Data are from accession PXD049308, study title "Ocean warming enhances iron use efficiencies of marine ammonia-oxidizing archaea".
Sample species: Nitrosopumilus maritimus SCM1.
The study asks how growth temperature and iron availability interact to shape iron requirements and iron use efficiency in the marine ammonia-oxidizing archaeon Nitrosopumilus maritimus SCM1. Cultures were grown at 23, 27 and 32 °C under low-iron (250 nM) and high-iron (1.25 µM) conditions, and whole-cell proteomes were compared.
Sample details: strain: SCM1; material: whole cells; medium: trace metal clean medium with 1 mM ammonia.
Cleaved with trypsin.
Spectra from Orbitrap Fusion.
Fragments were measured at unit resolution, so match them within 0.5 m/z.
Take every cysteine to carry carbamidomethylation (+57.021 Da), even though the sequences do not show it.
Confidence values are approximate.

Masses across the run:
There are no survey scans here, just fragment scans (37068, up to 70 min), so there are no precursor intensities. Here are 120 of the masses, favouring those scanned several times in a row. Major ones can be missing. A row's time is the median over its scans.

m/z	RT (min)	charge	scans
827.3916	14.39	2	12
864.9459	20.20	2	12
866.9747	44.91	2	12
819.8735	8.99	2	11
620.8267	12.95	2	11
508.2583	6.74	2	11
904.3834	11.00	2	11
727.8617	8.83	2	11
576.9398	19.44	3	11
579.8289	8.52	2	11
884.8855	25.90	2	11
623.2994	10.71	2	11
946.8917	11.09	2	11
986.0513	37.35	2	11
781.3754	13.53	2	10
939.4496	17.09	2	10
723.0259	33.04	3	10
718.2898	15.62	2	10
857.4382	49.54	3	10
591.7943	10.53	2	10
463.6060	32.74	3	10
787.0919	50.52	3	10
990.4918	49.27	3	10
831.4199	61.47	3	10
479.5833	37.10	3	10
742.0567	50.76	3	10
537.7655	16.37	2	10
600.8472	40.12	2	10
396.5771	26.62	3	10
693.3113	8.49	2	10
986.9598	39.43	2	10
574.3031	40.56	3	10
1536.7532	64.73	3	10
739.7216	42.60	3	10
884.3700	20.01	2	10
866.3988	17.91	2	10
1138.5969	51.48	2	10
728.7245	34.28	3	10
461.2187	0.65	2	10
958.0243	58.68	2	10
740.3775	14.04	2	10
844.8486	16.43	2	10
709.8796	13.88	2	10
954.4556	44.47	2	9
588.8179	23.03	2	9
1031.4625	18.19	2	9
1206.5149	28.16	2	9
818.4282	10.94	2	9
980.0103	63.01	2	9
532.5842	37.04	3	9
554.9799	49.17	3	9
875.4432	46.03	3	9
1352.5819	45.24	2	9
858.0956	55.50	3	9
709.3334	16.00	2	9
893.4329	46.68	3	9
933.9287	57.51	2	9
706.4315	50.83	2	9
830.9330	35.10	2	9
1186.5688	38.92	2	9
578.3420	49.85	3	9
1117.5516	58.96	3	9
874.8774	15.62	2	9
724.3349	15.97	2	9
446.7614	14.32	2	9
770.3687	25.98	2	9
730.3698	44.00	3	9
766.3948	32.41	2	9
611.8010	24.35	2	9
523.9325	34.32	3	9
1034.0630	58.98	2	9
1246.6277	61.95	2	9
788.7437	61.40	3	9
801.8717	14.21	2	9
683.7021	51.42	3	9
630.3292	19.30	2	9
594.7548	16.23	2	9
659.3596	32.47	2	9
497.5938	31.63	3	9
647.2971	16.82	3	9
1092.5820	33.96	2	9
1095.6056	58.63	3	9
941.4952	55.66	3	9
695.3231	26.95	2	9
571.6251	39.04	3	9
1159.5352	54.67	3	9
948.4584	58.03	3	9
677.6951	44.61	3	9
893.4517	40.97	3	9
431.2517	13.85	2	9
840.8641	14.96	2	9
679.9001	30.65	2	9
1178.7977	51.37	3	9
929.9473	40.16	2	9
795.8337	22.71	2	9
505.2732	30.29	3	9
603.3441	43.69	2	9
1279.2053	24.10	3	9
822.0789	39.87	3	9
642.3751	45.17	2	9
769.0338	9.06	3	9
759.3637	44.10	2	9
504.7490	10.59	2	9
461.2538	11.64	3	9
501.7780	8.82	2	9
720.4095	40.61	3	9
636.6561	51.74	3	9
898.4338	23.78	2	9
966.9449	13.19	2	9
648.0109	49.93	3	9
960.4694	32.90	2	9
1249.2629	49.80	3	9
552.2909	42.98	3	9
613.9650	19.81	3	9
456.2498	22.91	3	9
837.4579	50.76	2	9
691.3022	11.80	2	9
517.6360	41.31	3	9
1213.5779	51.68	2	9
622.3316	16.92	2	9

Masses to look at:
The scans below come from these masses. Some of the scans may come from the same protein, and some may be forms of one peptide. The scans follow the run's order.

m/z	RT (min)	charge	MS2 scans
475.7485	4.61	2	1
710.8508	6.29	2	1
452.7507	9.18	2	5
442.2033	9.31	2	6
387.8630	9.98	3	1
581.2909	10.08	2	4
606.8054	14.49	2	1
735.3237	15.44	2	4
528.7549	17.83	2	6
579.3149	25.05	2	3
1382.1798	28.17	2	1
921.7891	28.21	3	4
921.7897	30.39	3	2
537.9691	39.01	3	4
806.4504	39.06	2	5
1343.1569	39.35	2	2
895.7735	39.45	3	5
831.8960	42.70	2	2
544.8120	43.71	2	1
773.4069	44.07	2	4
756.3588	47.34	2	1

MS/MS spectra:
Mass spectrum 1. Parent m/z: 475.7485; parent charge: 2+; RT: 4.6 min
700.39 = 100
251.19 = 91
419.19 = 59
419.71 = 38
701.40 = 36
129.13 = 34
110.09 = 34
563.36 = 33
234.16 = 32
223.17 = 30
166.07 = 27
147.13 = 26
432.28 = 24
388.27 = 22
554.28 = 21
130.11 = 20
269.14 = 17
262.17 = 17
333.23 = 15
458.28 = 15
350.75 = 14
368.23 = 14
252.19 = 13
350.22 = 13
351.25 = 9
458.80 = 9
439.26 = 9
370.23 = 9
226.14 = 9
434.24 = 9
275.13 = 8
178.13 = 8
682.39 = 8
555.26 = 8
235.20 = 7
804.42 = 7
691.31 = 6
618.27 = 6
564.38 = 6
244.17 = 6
Peak annotations: 110.09 (H immonium); 129.13 (y1-H2O); 147.13 (y1); 223.17 (a2); 244.17 (y2-H2O); 251.19 (b2); 262.17 (y2); 333.23 (y3); 350.75 (y6 2+); 370.23 (b3-H2O); 388.27 (b3); 419.19 (y7 2+); 432.28 (y4); 563.36 (y5); 564.38 (y5 isotope); 618.27 (b5); 682.39 (y6-H2O); 700.39 (y6); 701.40 (y6 isotope); 804.42 (b7)
Possible identities:
1) LHHMVADK: 0.99

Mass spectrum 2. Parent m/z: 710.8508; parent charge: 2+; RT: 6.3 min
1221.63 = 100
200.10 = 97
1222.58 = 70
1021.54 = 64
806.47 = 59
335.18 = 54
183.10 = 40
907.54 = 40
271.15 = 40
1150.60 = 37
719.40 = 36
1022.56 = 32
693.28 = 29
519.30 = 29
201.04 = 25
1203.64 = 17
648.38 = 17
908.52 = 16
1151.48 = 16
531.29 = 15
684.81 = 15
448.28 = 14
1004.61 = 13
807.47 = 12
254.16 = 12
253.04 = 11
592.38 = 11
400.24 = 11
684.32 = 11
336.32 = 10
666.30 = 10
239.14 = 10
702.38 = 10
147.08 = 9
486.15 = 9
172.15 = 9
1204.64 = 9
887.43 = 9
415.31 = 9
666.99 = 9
Peak annotations: 147.08 (y1); 172.15 (a2); 183.10 (b2-NH3); 200.10 (b2); 253.04 (b3-H2O); 254.16 (b3-NH3); 271.15 (b3); 335.18 (y3); 400.24 (b4); 448.28 (y4); 519.30 (y5); 648.38 (y6); 666.30 (y13-H2O 2+); 684.32 (b7-H2O); 719.40 (y7); 806.47 (y8); 807.47 (y8 isotope); 907.54 (y9); 908.52 (y9 isotope); 1004.61 (y10-NH3); 1021.54 (y10); 1022.56 (y10 isotope); 1150.60 (y11); 1151.48 (y11 isotope); 1203.64 (y12-H2O); 1204.64 (y12-H2O isotope); 1221.63 (y12); 1222.58 (y12 isotope)
Possible identities:
1) AQAENTSAEAISTK: 0.99

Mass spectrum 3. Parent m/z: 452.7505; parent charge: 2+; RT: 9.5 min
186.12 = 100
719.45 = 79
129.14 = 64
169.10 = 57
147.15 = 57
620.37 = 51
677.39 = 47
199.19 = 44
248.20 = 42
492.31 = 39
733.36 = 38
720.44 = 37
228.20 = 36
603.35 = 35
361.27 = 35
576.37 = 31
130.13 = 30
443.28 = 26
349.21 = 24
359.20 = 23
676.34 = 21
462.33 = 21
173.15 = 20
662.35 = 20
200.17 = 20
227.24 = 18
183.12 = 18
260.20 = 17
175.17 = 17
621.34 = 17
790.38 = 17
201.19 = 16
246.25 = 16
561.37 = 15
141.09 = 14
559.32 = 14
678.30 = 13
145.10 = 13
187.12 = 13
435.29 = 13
Peak annotations: 129.14 (y1-H2O); 147.15 (y1); 169.10 (b2-NH3); 186.12 (b2); 248.20 (y2); 361.27 (y3); 492.31 (y4); 620.37 (y5); 621.34 (y5 isotope); 719.45 (y6); 720.44 (y6 isotope)
Possible identities:
1) GQVQMLTK: 0.99

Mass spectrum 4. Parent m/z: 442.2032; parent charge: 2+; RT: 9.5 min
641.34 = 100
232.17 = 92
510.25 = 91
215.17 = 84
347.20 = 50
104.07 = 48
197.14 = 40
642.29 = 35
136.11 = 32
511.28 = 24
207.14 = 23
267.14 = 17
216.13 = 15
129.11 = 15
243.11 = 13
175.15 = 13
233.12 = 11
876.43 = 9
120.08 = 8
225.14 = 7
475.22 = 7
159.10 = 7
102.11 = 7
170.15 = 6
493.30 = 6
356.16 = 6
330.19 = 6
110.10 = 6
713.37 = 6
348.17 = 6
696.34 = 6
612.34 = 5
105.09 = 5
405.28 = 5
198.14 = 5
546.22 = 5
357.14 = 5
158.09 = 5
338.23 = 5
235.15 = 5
Peak annotations: 102.11 (a1); 104.07 (M immonium); 136.11 (Y immonium); 158.09 (y1-NH3); 175.15 (y1); 215.17 (a2); 225.14 (b2-H2O); 232.17 (y2); 243.11 (b2); 330.19 (y3-NH3); 347.20 (y3); 356.16 (b3-H2O); 493.30 (y4-NH3); 510.25 (y4); 511.28 (y4 isotope); 641.34 (y5); 642.29 (y5 isotope)
Possible identities:
1) EIMYDGR: 0.99

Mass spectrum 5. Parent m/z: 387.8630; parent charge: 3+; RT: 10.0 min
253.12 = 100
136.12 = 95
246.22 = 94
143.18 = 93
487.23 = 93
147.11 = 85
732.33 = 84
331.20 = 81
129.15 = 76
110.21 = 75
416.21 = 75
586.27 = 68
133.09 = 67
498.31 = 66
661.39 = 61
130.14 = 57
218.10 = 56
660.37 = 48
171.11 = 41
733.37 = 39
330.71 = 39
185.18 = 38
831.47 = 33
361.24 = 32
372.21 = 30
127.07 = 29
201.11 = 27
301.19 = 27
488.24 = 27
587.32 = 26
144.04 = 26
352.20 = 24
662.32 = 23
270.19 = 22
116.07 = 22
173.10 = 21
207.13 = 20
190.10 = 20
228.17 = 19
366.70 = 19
Peak annotations: 110.21 (H immonium); 129.15 (y1-H2O); 133.09 (a1); 136.12 (Y immonium); 147.11 (y1); 190.10 (a2); 201.11 (b2-NH3); 218.10 (b2); 228.17 (y2-H2O); 246.22 (y2); 331.20 (b3 or y5 2+); 361.24 (y3); 366.70 (y6 2+); 416.21 (y7 2+); 498.31 (y4); 661.39 (y5); 662.32 (y5 isotope); 732.33 (y6); 733.37 (y6 isotope); 831.47 (y7)
Possible identities:
1) CGLVAYHDVK: 0.99

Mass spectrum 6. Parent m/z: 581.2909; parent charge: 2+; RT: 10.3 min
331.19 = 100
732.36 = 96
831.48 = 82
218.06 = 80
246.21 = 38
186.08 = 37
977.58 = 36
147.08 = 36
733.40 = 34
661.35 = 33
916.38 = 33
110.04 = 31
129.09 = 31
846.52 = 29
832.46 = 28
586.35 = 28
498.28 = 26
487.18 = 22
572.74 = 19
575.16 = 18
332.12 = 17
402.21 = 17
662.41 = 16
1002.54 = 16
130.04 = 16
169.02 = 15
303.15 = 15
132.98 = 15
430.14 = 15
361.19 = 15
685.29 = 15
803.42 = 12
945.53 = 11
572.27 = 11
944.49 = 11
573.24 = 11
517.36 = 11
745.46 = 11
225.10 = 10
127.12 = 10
Same neutral mass as scan 5, at another charge and at about the same time. The peaks in common include scan 5's b2, y1, y2, y3, y4, y5, y6 and y7.
Peak annotations: 110.04 (H immonium); 129.09 (y1-H2O); 132.98 (a1); 147.08 (y1); 218.06 (b2); 246.21 (y2); 303.15 (a3); 331.19 (b3); 361.19 (y3); 402.21 (a4); 430.14 (b4); 498.28 (y4); 572.27 (parent-H2O 2+); 661.35 (y5); 662.41 (y5 isotope); 732.36 (y6); 733.40 (y6 isotope); 831.48 (y7); 832.46 (y7 isotope); 916.38 (b8); 944.49 (y8)
Possible identities:
1) CGLVAYHDVK: 0.99

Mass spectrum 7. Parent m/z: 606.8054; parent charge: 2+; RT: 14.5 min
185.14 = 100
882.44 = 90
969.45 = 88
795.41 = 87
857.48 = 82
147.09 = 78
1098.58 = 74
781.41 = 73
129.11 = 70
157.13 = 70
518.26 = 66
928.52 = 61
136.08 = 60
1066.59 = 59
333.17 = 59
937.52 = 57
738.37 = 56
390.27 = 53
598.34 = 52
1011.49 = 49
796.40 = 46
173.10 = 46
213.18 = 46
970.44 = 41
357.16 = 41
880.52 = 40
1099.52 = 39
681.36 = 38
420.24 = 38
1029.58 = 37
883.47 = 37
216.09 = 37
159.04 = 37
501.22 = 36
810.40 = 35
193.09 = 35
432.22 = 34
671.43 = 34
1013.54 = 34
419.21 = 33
Peak annotations: 129.11 (a1); 147.09 (y1); 333.17 (y3); 419.21 (b3); 432.22 (y4); 781.41 (b7); 880.52 (b8); 937.52 (b9); 1066.59 (b10)
Possible identities:
1) RFDGSAFVGEK: 0.99

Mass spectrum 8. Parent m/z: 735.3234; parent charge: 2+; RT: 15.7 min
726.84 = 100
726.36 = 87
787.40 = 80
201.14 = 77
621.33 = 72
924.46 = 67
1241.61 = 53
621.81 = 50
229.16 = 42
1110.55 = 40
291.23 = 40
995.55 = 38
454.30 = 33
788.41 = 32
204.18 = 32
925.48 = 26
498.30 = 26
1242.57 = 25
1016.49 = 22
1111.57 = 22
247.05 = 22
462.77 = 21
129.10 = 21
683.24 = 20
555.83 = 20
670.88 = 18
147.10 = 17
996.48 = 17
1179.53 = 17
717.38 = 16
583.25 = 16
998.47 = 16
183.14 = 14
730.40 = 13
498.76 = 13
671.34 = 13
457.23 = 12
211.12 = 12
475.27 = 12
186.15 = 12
Peak annotations: 129.10 (y1-H2O); 147.10 (y1); 186.15 (y2-H2O); 201.14 (a2); 204.18 (y2); 211.12 (b2-H2O); 229.16 (b2); 291.23 (y3); 454.30 (y4); 457.23 (b4-H2O); 462.77 (y8 2+); 475.27 (b4); 498.30 (y9 2+); 555.83 (y10 2+); 583.25 (y5); 621.33 (y11 2+); 670.88 (y12 2+); 683.24 (b6); 726.36 (parent-H2O 2+); 730.40 (y6); 787.40 (y7); 788.41 (y7 isotope); 924.46 (y8); 925.48 (y8 isotope); 995.55 (y9); 996.48 (y9 isotope); 998.47 (b9-H2O); 1016.49 (b9); 1110.55 (y10); 1111.57 (y10 isotope); 1179.53 (b10); 1241.61 (y11); 1242.57 (y11 isotope)
Possible identities:
1) EVMDAHGFEYSGK: 0.99

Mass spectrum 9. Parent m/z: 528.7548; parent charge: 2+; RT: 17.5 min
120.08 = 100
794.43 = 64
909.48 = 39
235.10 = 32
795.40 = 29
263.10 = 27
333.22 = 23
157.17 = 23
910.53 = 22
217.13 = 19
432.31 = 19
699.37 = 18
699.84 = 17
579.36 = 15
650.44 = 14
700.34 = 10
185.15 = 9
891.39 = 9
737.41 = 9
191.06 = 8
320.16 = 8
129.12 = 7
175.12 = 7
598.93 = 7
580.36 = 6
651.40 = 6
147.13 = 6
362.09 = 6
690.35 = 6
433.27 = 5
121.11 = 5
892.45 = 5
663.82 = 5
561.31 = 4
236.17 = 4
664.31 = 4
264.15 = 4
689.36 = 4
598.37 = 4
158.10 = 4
Relative to scan 7, this peptide measures about 156.10 Da lighter. The peaks in common include scan 7's y1, y3 and y4. Moved by the same mass: scan 7's b3 to 263.10 (b2 here).
Peak annotations: 129.12 (y1-H2O); 147.13 (y1); 235.10 (a2); 263.10 (b2); 320.16 (b3); 333.22 (y3); 432.31 (y4); 433.27 (y4 isotope); 561.31 (y5-H2O); 579.36 (y5); 580.36 (y5 isotope); 650.44 (y6); 651.40 (y6 isotope); 737.41 (y7); 794.43 (y8); 795.40 (y8 isotope); 891.39 (y9-H2O); 909.48 (y9)
Possible identities:
1) FDGSAFVGEK: 0.99

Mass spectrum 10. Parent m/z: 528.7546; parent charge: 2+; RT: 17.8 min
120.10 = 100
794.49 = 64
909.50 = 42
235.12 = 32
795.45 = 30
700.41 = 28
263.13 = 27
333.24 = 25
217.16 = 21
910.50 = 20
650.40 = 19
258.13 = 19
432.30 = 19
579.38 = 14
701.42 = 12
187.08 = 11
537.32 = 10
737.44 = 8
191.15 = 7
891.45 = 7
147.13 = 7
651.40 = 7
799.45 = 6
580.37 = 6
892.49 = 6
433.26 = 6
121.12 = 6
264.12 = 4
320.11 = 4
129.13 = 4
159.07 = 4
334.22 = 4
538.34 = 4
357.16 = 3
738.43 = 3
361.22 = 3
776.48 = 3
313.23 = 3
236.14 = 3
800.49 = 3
Same precursor as scan 9 and at about the same time. Shared peaks include that scan's y1, y3, y4, y5, y6, y7, y8 and y9.
Peak annotations: 129.13 (y1-H2O); 147.13 (y1); 235.12 (a2); 258.13 (y2-H2O); 263.13 (b2); 320.11 (b3); 333.24 (y3); 432.30 (y4); 433.26 (y4 isotope); 579.38 (y5); 580.37 (y5 isotope); 650.40 (y6); 651.40 (y6 isotope); 737.44 (y7); 738.43 (y7 isotope); 776.48 (y8-H2O); 794.49 (y8); 795.45 (y8 isotope); 891.45 (y9-H2O); 909.50 (y9); 910.50 (b9)
Possible identities:
1) FDGSAFVGEK: 0.99

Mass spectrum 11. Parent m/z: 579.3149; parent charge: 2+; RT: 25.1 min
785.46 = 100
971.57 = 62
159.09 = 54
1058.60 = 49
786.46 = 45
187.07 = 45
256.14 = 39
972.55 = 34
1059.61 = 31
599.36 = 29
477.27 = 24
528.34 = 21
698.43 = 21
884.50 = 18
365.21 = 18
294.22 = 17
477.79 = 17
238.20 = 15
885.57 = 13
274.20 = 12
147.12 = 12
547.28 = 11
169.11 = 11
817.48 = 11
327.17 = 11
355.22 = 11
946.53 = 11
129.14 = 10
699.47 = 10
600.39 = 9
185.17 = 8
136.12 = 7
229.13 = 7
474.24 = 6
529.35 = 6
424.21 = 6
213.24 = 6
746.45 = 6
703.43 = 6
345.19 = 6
Peak annotations: 129.14 (y1-H2O); 136.12 (Y immonium); 147.12 (y1); 159.09 (a2); 169.11 (b2-H2O); 187.07 (b2); 256.14 (b3-H2O); 274.20 (b3); 294.22 (y2); 345.19 (a4); 355.22 (b4-H2O); 365.21 (y3); 477.27 (y9-H2O 2+); 528.34 (y4); 529.35 (y4 isotope); 599.36 (y5); 600.39 (y5 isotope); 698.43 (y6); 699.47 (y6 isotope); 785.46 (y7); 786.46 (y7 isotope); 884.50 (y8); 885.57 (y8 isotope); 971.57 (y9); 972.55 (y9 isotope); 1058.60 (y10); 1059.61 (y10 isotope)
Possible identities:
1) VSSVSVAYAFK: 0.99

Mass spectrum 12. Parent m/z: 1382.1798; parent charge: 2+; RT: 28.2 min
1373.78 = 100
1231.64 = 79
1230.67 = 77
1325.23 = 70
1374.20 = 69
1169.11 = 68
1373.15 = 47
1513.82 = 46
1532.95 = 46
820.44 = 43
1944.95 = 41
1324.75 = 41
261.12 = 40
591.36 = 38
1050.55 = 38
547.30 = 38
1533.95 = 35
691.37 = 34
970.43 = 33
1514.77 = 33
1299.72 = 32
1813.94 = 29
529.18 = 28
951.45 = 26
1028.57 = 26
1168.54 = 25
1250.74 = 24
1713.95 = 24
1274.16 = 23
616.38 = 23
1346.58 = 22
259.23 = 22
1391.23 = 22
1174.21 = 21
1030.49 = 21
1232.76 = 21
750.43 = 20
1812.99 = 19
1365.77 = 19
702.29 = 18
Peak annotations: 261.12 (y3); 591.36 (y6); 702.29 (y7-NH3); 820.44 (y8); 951.45 (y9); 1050.55 (y10); 1174.21 (y23 2+); 1230.67 (y24 2+); 1250.74 (y12); 1274.16 (y25 2+); 1299.72 (b13); 1324.75 (y26 2+); 1365.77 (y13); 1373.15 (parent-H2O 2+); 1513.82 (b15); 1514.77 (b15 isotope); 1713.95 (b17); 1812.99 (b18)
Possible identities:
1) DTSIGVRPSETGVVDTVVMTQSNEGGK: 0.90

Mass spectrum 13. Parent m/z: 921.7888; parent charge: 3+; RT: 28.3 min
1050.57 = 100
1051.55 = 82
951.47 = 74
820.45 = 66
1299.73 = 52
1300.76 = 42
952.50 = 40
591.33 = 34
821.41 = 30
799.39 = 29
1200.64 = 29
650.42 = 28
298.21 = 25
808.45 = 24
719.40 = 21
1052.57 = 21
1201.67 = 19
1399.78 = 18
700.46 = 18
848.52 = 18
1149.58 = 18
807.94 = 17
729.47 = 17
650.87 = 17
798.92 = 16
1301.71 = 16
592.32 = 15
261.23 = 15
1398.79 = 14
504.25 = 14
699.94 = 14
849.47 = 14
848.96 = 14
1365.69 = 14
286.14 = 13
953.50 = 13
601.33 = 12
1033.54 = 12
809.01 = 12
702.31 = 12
Same neutral mass as scan 12, at another charge and at about the same time. The peaks in common include that scan's b13, y3, y6, y8, y9, y10 and y13.
Peak annotations: 261.23 (y3); 286.14 (b3-H2O); 504.25 (y5); 591.33 (y6); 592.32 (y6 isotope); 650.42 (b13 2+); 699.94 (b14 2+); 702.31 (y7-NH3); 719.40 (y7); 729.47 (b7); 798.92 (b16-H2O 2+); 807.94 (b16 2+); 820.45 (y8); 821.41 (y8 isotope); 848.52 (b17-H2O 2+); 951.47 (y9); 952.50 (y9 isotope); 1033.54 (y10-NH3); 1050.57 (y10); 1051.55 (y10 isotope); 1149.58 (y11); 1200.64 (b12); 1201.67 (b12 isotope); 1299.73 (b13); 1300.76 (b13 isotope); 1365.69 (y13); 1398.79 (b14)
Possible identities:
1) DTSIGVRPSETGVVDTVVMTQSNEGGK: 0.90

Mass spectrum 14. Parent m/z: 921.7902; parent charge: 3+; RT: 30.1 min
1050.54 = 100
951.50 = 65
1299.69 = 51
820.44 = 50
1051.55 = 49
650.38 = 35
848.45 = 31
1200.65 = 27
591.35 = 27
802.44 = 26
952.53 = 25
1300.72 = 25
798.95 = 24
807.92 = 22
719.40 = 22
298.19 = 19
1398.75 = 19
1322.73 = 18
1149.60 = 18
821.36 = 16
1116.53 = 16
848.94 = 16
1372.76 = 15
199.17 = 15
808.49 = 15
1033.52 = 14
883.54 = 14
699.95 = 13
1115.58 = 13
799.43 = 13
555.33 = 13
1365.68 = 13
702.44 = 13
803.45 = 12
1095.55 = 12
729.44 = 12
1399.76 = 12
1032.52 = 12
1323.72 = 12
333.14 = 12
The same neutral mass as scan 12, at another charge, but 2 min later. The peaks in common include scan 12's b13, y6, y8, y9, y10 and y13.
Peak annotations: 199.17 (b2-H2O); 555.33 (b6-H2O); 591.35 (y6); 650.38 (b13 2+); 699.95 (b14 2+); 702.44 (y7-NH3); 719.40 (y7); 729.44 (b7); 798.95 (b16-H2O 2+); 807.92 (b16 2+); 820.44 (y8); 821.36 (y8 isotope); 848.45 (b17-H2O 2+); 883.54 (y26 3+); 951.50 (y9); 952.53 (y9 isotope); 1032.52 (y10-H2O); 1033.52 (y10-NH3); 1050.54 (y10); 1051.55 (y10 isotope); 1115.58 (a11); 1149.60 (y11); 1200.65 (b12); 1299.69 (b13); 1300.72 (b13 isotope); 1365.68 (y13); 1398.75 (b14); 1399.76 (b14 isotope)
Possible identities:
1) DTSIGVRPSETGVVDTVVMTQSNEGGK: 0.90

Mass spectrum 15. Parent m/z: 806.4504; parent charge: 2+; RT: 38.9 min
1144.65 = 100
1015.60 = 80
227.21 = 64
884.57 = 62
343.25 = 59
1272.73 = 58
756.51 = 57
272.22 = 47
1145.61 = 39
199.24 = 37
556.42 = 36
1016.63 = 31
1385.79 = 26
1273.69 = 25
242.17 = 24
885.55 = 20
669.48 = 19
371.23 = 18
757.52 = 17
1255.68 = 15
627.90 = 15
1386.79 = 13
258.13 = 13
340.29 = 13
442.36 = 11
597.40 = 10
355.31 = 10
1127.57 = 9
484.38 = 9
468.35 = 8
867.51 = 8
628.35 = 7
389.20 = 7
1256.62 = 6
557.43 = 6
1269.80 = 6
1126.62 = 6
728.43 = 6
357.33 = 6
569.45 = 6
Peak annotations: 199.24 (a2); 227.21 (b2); 272.22 (y2); 340.29 (b3); 343.25 (y3); 442.36 (y4); 468.35 (b4); 556.42 (y5); 557.43 (y5 isotope); 569.45 (a5); 597.40 (b5); 627.90 (y11-H2O 2+); 669.48 (y6); 728.43 (b6); 756.51 (y7); 757.52 (y7 isotope); 867.51 (y8-NH3); 884.57 (y8); 885.55 (y8 isotope); 1015.60 (y9); 1016.63 (y9 isotope); 1126.62 (y10-H2O); 1127.57 (y10-NH3); 1144.65 (y10); 1145.61 (y10 isotope); 1255.68 (y11-NH3); 1256.62 (y11-NH3 isotope); 1269.80 (b11); 1272.73 (y11); 1273.69 (y11 isotope); 1385.79 (y12); 1386.79 (y12 isotope)
Possible identities:
1) LLLQEMQSLNVAPR: 0.99

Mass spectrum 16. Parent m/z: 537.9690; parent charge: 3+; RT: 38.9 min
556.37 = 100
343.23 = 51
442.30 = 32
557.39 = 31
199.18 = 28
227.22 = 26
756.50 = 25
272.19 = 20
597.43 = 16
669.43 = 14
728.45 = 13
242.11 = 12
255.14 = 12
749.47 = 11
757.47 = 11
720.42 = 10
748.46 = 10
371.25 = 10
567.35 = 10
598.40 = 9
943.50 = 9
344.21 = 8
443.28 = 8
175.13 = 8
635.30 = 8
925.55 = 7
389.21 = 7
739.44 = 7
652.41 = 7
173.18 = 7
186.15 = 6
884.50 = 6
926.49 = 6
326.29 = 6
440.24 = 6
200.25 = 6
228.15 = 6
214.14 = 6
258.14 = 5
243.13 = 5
The same neutral mass as scan 15, in a different charge state and at about the same time. Shared peaks include that scan's b6, y2, y3, y4, y5, y6, y7 and y8.
Peak annotations: 175.13 (y1); 199.18 (a2); 227.22 (b2); 255.14 (y2-NH3); 272.19 (y2); 343.23 (y3); 442.30 (y4); 443.28 (y4 isotope); 556.37 (y5); 557.39 (y5 isotope); 597.43 (b5); 635.30 (b11 2+); 652.41 (y6-NH3); 669.43 (y6); 728.45 (b6); 739.44 (y7-NH3); 756.50 (y7); 757.47 (y7 isotope); 884.50 (y8); 925.55 (b8-H2O); 943.50 (b8)
Possible identities:
1) LLLQEMQSLNVAPR: 0.99

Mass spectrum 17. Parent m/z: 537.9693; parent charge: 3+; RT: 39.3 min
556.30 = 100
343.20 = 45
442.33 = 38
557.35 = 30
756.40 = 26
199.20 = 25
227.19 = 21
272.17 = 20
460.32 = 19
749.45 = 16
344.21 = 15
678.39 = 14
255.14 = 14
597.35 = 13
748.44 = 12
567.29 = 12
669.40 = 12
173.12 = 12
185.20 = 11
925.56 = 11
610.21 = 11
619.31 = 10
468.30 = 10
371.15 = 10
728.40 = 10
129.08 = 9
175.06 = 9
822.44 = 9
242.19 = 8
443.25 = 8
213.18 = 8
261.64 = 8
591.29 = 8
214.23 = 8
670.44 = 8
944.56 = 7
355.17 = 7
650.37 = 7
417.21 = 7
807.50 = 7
Same neutral mass as scan 15, in a different charge state and at about the same time. The peaks in common include that scan's b5, b6, y2, y3, y4, y5, y6 and y7.
Peak annotations: 175.06 (y1); 199.20 (a2); 227.19 (b2); 255.14 (y2-NH3); 272.17 (y2); 343.20 (y3); 442.33 (y4); 443.25 (y4 isotope); 468.30 (b4); 556.30 (y5); 557.35 (y5 isotope); 597.35 (b5); 669.40 (y6); 728.40 (b6); 756.40 (y7)
Possible identities:
1) LLLQEMQSLNVAPR: 0.99

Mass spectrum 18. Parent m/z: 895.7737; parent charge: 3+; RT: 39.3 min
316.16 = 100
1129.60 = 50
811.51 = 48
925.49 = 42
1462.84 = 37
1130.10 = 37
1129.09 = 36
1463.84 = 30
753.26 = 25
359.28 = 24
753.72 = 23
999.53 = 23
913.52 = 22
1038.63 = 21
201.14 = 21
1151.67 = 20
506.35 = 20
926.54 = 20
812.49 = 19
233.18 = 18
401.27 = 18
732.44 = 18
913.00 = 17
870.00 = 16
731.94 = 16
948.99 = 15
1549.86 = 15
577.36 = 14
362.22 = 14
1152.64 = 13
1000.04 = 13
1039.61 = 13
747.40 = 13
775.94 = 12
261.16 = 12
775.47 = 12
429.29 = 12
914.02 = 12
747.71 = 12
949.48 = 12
Peak annotations: 201.14 (b2); 316.16 (b3); 359.28 (y3); 401.27 (a4); 429.29 (b4); 506.35 (y4); 577.36 (y5); 731.94 (y13 2+); 753.26 (y21 3+); 775.47 (y14 2+); 811.51 (y7); 812.49 (y7 isotope); 913.00 (y17 2+); 925.49 (y8); 926.54 (y8 isotope); 1038.63 (y9); 1039.61 (y9 isotope); 1129.09 (y21 2+); 1151.67 (y10); 1152.64 (y10 isotope); 1462.84 (y13); 1463.84 (y13 isotope); 1549.86 (y14)
Possible identities:
1) AEDLPYTASGMSPDVLINPHAFPSR: 0.99

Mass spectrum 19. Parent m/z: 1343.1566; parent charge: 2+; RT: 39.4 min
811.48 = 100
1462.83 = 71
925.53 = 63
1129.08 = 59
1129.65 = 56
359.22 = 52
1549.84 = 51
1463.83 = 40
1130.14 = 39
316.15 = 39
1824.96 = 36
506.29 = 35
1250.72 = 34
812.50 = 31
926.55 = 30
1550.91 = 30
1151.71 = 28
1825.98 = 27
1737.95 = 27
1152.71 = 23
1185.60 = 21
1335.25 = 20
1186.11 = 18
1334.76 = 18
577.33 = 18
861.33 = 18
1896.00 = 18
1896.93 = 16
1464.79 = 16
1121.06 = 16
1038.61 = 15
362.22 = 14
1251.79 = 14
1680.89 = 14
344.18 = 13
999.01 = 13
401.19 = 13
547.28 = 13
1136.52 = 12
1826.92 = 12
The same neutral mass as scan 18, at another charge and at about the same time. Shared peaks include scan 18's y5, y7, y8, y9, y10, y13, y14 and y21 2+.
Peak annotations: 316.15 (b3); 359.22 (y3); 401.19 (a4); 506.29 (y4); 577.33 (y5); 811.48 (y7); 812.50 (y7 isotope); 861.33 (b8); 925.53 (y8); 926.55 (y8 isotope); 999.01 (y19 2+); 1038.61 (y9); 1129.08 (y21 2+); 1136.52 (b11); 1151.71 (y10); 1152.71 (y10 isotope); 1185.60 (y22 2+); 1250.72 (y11); 1251.79 (y11 isotope); 1462.83 (y13); 1463.83 (y13 isotope); 1549.84 (y14); 1550.91 (y14 isotope); 1680.89 (y15); 1737.95 (y16); 1824.96 (y17); 1825.98 (y17 isotope); 1896.00 (y18); 1896.93 (y18 isotope)
Possible identities:
1) AEDLPYTASGMSPDVLINPHAFPSR: 0.99

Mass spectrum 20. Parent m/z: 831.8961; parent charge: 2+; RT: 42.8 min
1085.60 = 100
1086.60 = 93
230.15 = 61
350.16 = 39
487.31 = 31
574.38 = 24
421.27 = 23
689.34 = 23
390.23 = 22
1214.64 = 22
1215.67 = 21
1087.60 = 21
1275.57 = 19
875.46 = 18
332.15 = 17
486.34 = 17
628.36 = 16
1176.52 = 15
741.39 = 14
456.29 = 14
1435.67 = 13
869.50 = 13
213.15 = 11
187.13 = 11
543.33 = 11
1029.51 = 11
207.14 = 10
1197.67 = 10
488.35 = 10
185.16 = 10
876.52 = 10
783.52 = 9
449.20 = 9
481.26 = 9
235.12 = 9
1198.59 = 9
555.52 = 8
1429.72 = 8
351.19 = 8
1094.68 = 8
Peak annotations: 187.13 (y2-NH3); 207.14 (a2); 235.12 (b2); 332.15 (b3-H2O); 350.16 (b3); 351.19 (b3 isotope); 390.23 (y3); 421.27 (a4); 449.20 (b4); 487.31 (y4); 488.35 (y4 isotope); 543.33 (y9 2+); 574.38 (y5); 689.34 (y6); 875.46 (y7); 876.52 (y7 isotope); 1085.60 (y9); 1176.52 (b10); 1197.67 (y10-NH3); 1198.59 (y10-NH3 isotope); 1214.64 (y10)
Possible identities:
1) FSDVEPLWDSPWGK: 0.99

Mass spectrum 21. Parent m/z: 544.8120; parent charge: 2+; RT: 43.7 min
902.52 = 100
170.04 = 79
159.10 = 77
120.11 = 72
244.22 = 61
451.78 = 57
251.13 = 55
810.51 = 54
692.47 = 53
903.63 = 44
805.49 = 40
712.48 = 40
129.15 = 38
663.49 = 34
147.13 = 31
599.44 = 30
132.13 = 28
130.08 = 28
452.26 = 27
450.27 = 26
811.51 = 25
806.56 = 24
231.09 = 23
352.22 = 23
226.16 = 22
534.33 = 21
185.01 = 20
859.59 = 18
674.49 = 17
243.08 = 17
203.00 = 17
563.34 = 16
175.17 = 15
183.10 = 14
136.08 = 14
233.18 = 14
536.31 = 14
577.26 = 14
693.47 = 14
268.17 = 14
Peak annotations: 120.11 (F immonium); 129.15 (y1-H2O); 147.13 (y1); 450.27 (y4); 451.78 (y8 2+); 563.34 (y5); 674.49 (y6-H2O); 692.47 (y6); 693.47 (y6 isotope); 805.49 (y7); 806.56 (y7 isotope); 902.52 (y8); 903.63 (y8 isotope)
Possible identities:
1) WPLELGFVK: 0.99

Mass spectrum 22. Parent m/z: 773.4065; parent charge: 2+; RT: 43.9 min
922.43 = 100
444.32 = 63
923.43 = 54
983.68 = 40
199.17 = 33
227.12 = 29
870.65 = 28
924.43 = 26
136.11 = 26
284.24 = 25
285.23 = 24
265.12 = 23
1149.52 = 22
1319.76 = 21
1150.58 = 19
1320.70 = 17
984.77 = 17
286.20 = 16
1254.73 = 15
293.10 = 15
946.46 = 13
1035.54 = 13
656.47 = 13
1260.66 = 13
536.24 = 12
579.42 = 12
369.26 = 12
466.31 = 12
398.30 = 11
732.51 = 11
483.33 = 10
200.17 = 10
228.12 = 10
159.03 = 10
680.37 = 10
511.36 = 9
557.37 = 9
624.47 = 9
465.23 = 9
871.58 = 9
Peak annotations: 199.17 (a2); 227.12 (b2); 284.24 (b3); 369.26 (a4); 483.33 (a5); 511.36 (b5); 624.47 (b6); 922.43 (y8); 923.43 (y8 isotope); 1035.54 (y9); 1149.52 (y10); 1150.58 (y10 isotope); 1319.76 (y12); 1320.70 (y12 isotope)
Possible identities:
1) ILGLNIPEMTEGMK: 0.90

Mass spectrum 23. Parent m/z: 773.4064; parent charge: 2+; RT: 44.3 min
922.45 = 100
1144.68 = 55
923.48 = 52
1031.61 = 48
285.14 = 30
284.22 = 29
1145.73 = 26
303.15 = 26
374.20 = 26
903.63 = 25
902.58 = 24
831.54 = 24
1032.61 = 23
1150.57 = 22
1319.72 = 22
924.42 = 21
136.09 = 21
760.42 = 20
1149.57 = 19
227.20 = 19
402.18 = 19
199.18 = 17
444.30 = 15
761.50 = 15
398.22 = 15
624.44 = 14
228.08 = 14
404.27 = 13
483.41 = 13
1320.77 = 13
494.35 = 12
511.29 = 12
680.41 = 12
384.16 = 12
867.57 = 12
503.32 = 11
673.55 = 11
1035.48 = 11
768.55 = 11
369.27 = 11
Same precursor as scan 22 and at about the same time. The peaks in common include that scan's b2, b3, b5, b6, y8, y9, y10 and y12.
Peak annotations: 199.18 (a2); 227.20 (b2); 284.22 (b3); 369.27 (a4); 404.27 (y7-H2O 2+); 483.41 (a5); 494.35 (b5-NH3); 511.29 (b5); 624.44 (b6); 922.45 (y8); 923.48 (y8 isotope); 1035.48 (y9); 1149.57 (y10); 1319.72 (y12); 1320.77 (y12 isotope)
Possible identities:
1) ILGLNIPEMTEGMK: 0.90

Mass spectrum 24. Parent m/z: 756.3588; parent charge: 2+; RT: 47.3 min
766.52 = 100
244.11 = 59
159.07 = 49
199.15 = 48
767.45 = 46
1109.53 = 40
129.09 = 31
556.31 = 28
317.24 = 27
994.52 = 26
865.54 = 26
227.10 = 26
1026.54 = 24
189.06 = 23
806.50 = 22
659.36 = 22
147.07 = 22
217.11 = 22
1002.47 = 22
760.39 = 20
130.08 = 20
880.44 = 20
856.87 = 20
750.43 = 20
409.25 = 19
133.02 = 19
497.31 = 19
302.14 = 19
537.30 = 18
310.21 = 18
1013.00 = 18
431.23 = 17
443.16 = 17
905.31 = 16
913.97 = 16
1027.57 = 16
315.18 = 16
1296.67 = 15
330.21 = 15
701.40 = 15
Peak annotations: 129.09 (y1-H2O); 147.07 (y1); 159.07 (W immonium); 189.06 (a2); 199.15 (b2-H2O); 217.11 (b2); 244.11 (y2-H2O); 409.25 (y3); 556.31 (y4); 766.52 (y6); 767.45 (y6 isotope); 865.54 (y7); 994.52 (y8); 1109.53 (y9)
Possible identities:
1) SEWDEVPLFFDK: 0.99

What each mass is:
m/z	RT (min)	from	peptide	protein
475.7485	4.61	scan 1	LHHMVADK	DNA-directed RNA polymerase subunit beta (A9A459)
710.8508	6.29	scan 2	AQAENTSAEAISTK	cysS
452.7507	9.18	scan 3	GQVQMLTK	DNA-directed RNA polymerase subunit beta (A9A459)
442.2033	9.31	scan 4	EIMYDGR	DNA-directed RNA polymerase subunit beta (A9A459)
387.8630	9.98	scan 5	CGLVAYHDVK	DNA-directed RNA polymerase subunit beta (A9A459)
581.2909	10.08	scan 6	CGLVAYHDVK	DNA-directed RNA polymerase subunit beta (A9A459)
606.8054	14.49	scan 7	RFDGSAFVGEK	DNA-directed RNA polymerase subunit beta (A9A459)
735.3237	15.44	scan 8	EVMDAHGFEYSGK	DNA-directed RNA polymerase subunit beta (A9A459)
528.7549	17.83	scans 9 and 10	FDGSAFVGEK	DNA-directed RNA polymerase subunit beta (A9A459)
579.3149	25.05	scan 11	VSSVSVAYAFK	DNA-directed RNA polymerase subunit beta (A9A459)
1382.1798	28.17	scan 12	DTSIGVRPSETGVVDTVVMTQSNEGGK	DNA-directed RNA polymerase subunit beta (A9A459)
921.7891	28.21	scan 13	DTSIGVRPSETGVVDTVVMTQSNEGGK	DNA-directed RNA polymerase subunit beta (A9A459)
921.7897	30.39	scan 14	DTSIGVRPSETGVVDTVVMTQSNEGGK	DNA-directed RNA polymerase subunit beta (A9A459)
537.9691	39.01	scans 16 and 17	LLLQEMQSLNVAPR	DNA-directed RNA polymerase subunit beta (A9A459)
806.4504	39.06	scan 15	LLLQEMQSLNVAPR	DNA-directed RNA polymerase subunit beta (A9A459)
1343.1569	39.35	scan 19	AEDLPYTASGMSPDVLINPHAFPSR	DNA-directed RNA polymerase subunit beta (A9A459)
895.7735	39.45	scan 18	AEDLPYTASGMSPDVLINPHAFPSR	DNA-directed RNA polymerase subunit beta (A9A459)
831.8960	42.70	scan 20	FSDVEPLWDSPWGK	cysS
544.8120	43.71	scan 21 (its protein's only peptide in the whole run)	WPLELGFVK	Rieske (2Fe-2S) domain protein (A9A1T7) (rests on one peptide)
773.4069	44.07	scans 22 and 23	ILGLNIPEMTEGMK	cysS
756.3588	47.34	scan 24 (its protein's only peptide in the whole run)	SEWDEVPLFFDK	Metallophosphoesterase (A9A4K2) (rests on one peptide)

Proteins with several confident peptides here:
- Scans 1, 3, 4, 5, 6, 7, 8, 9, 10, 11, 12, 13, 14, 15, 16, 17, 18 and 19: 11 peptides of DNA-directed RNA polymerase subunit beta (Nmar_0347, A9A459). These scans cover residues 830-856, 890-914, 935-945, 951-970, 989-996, 1003-1010, 1060-1069 and 1084-1108 of its 1115 residues.
- Scans 2, 20, 22 and 23: 3 peptides of Cysteine--tRNA ligase (cysS, A9A2F2). These scans cover residues 75-88, 182-195 and 394-407 of its 462 residues.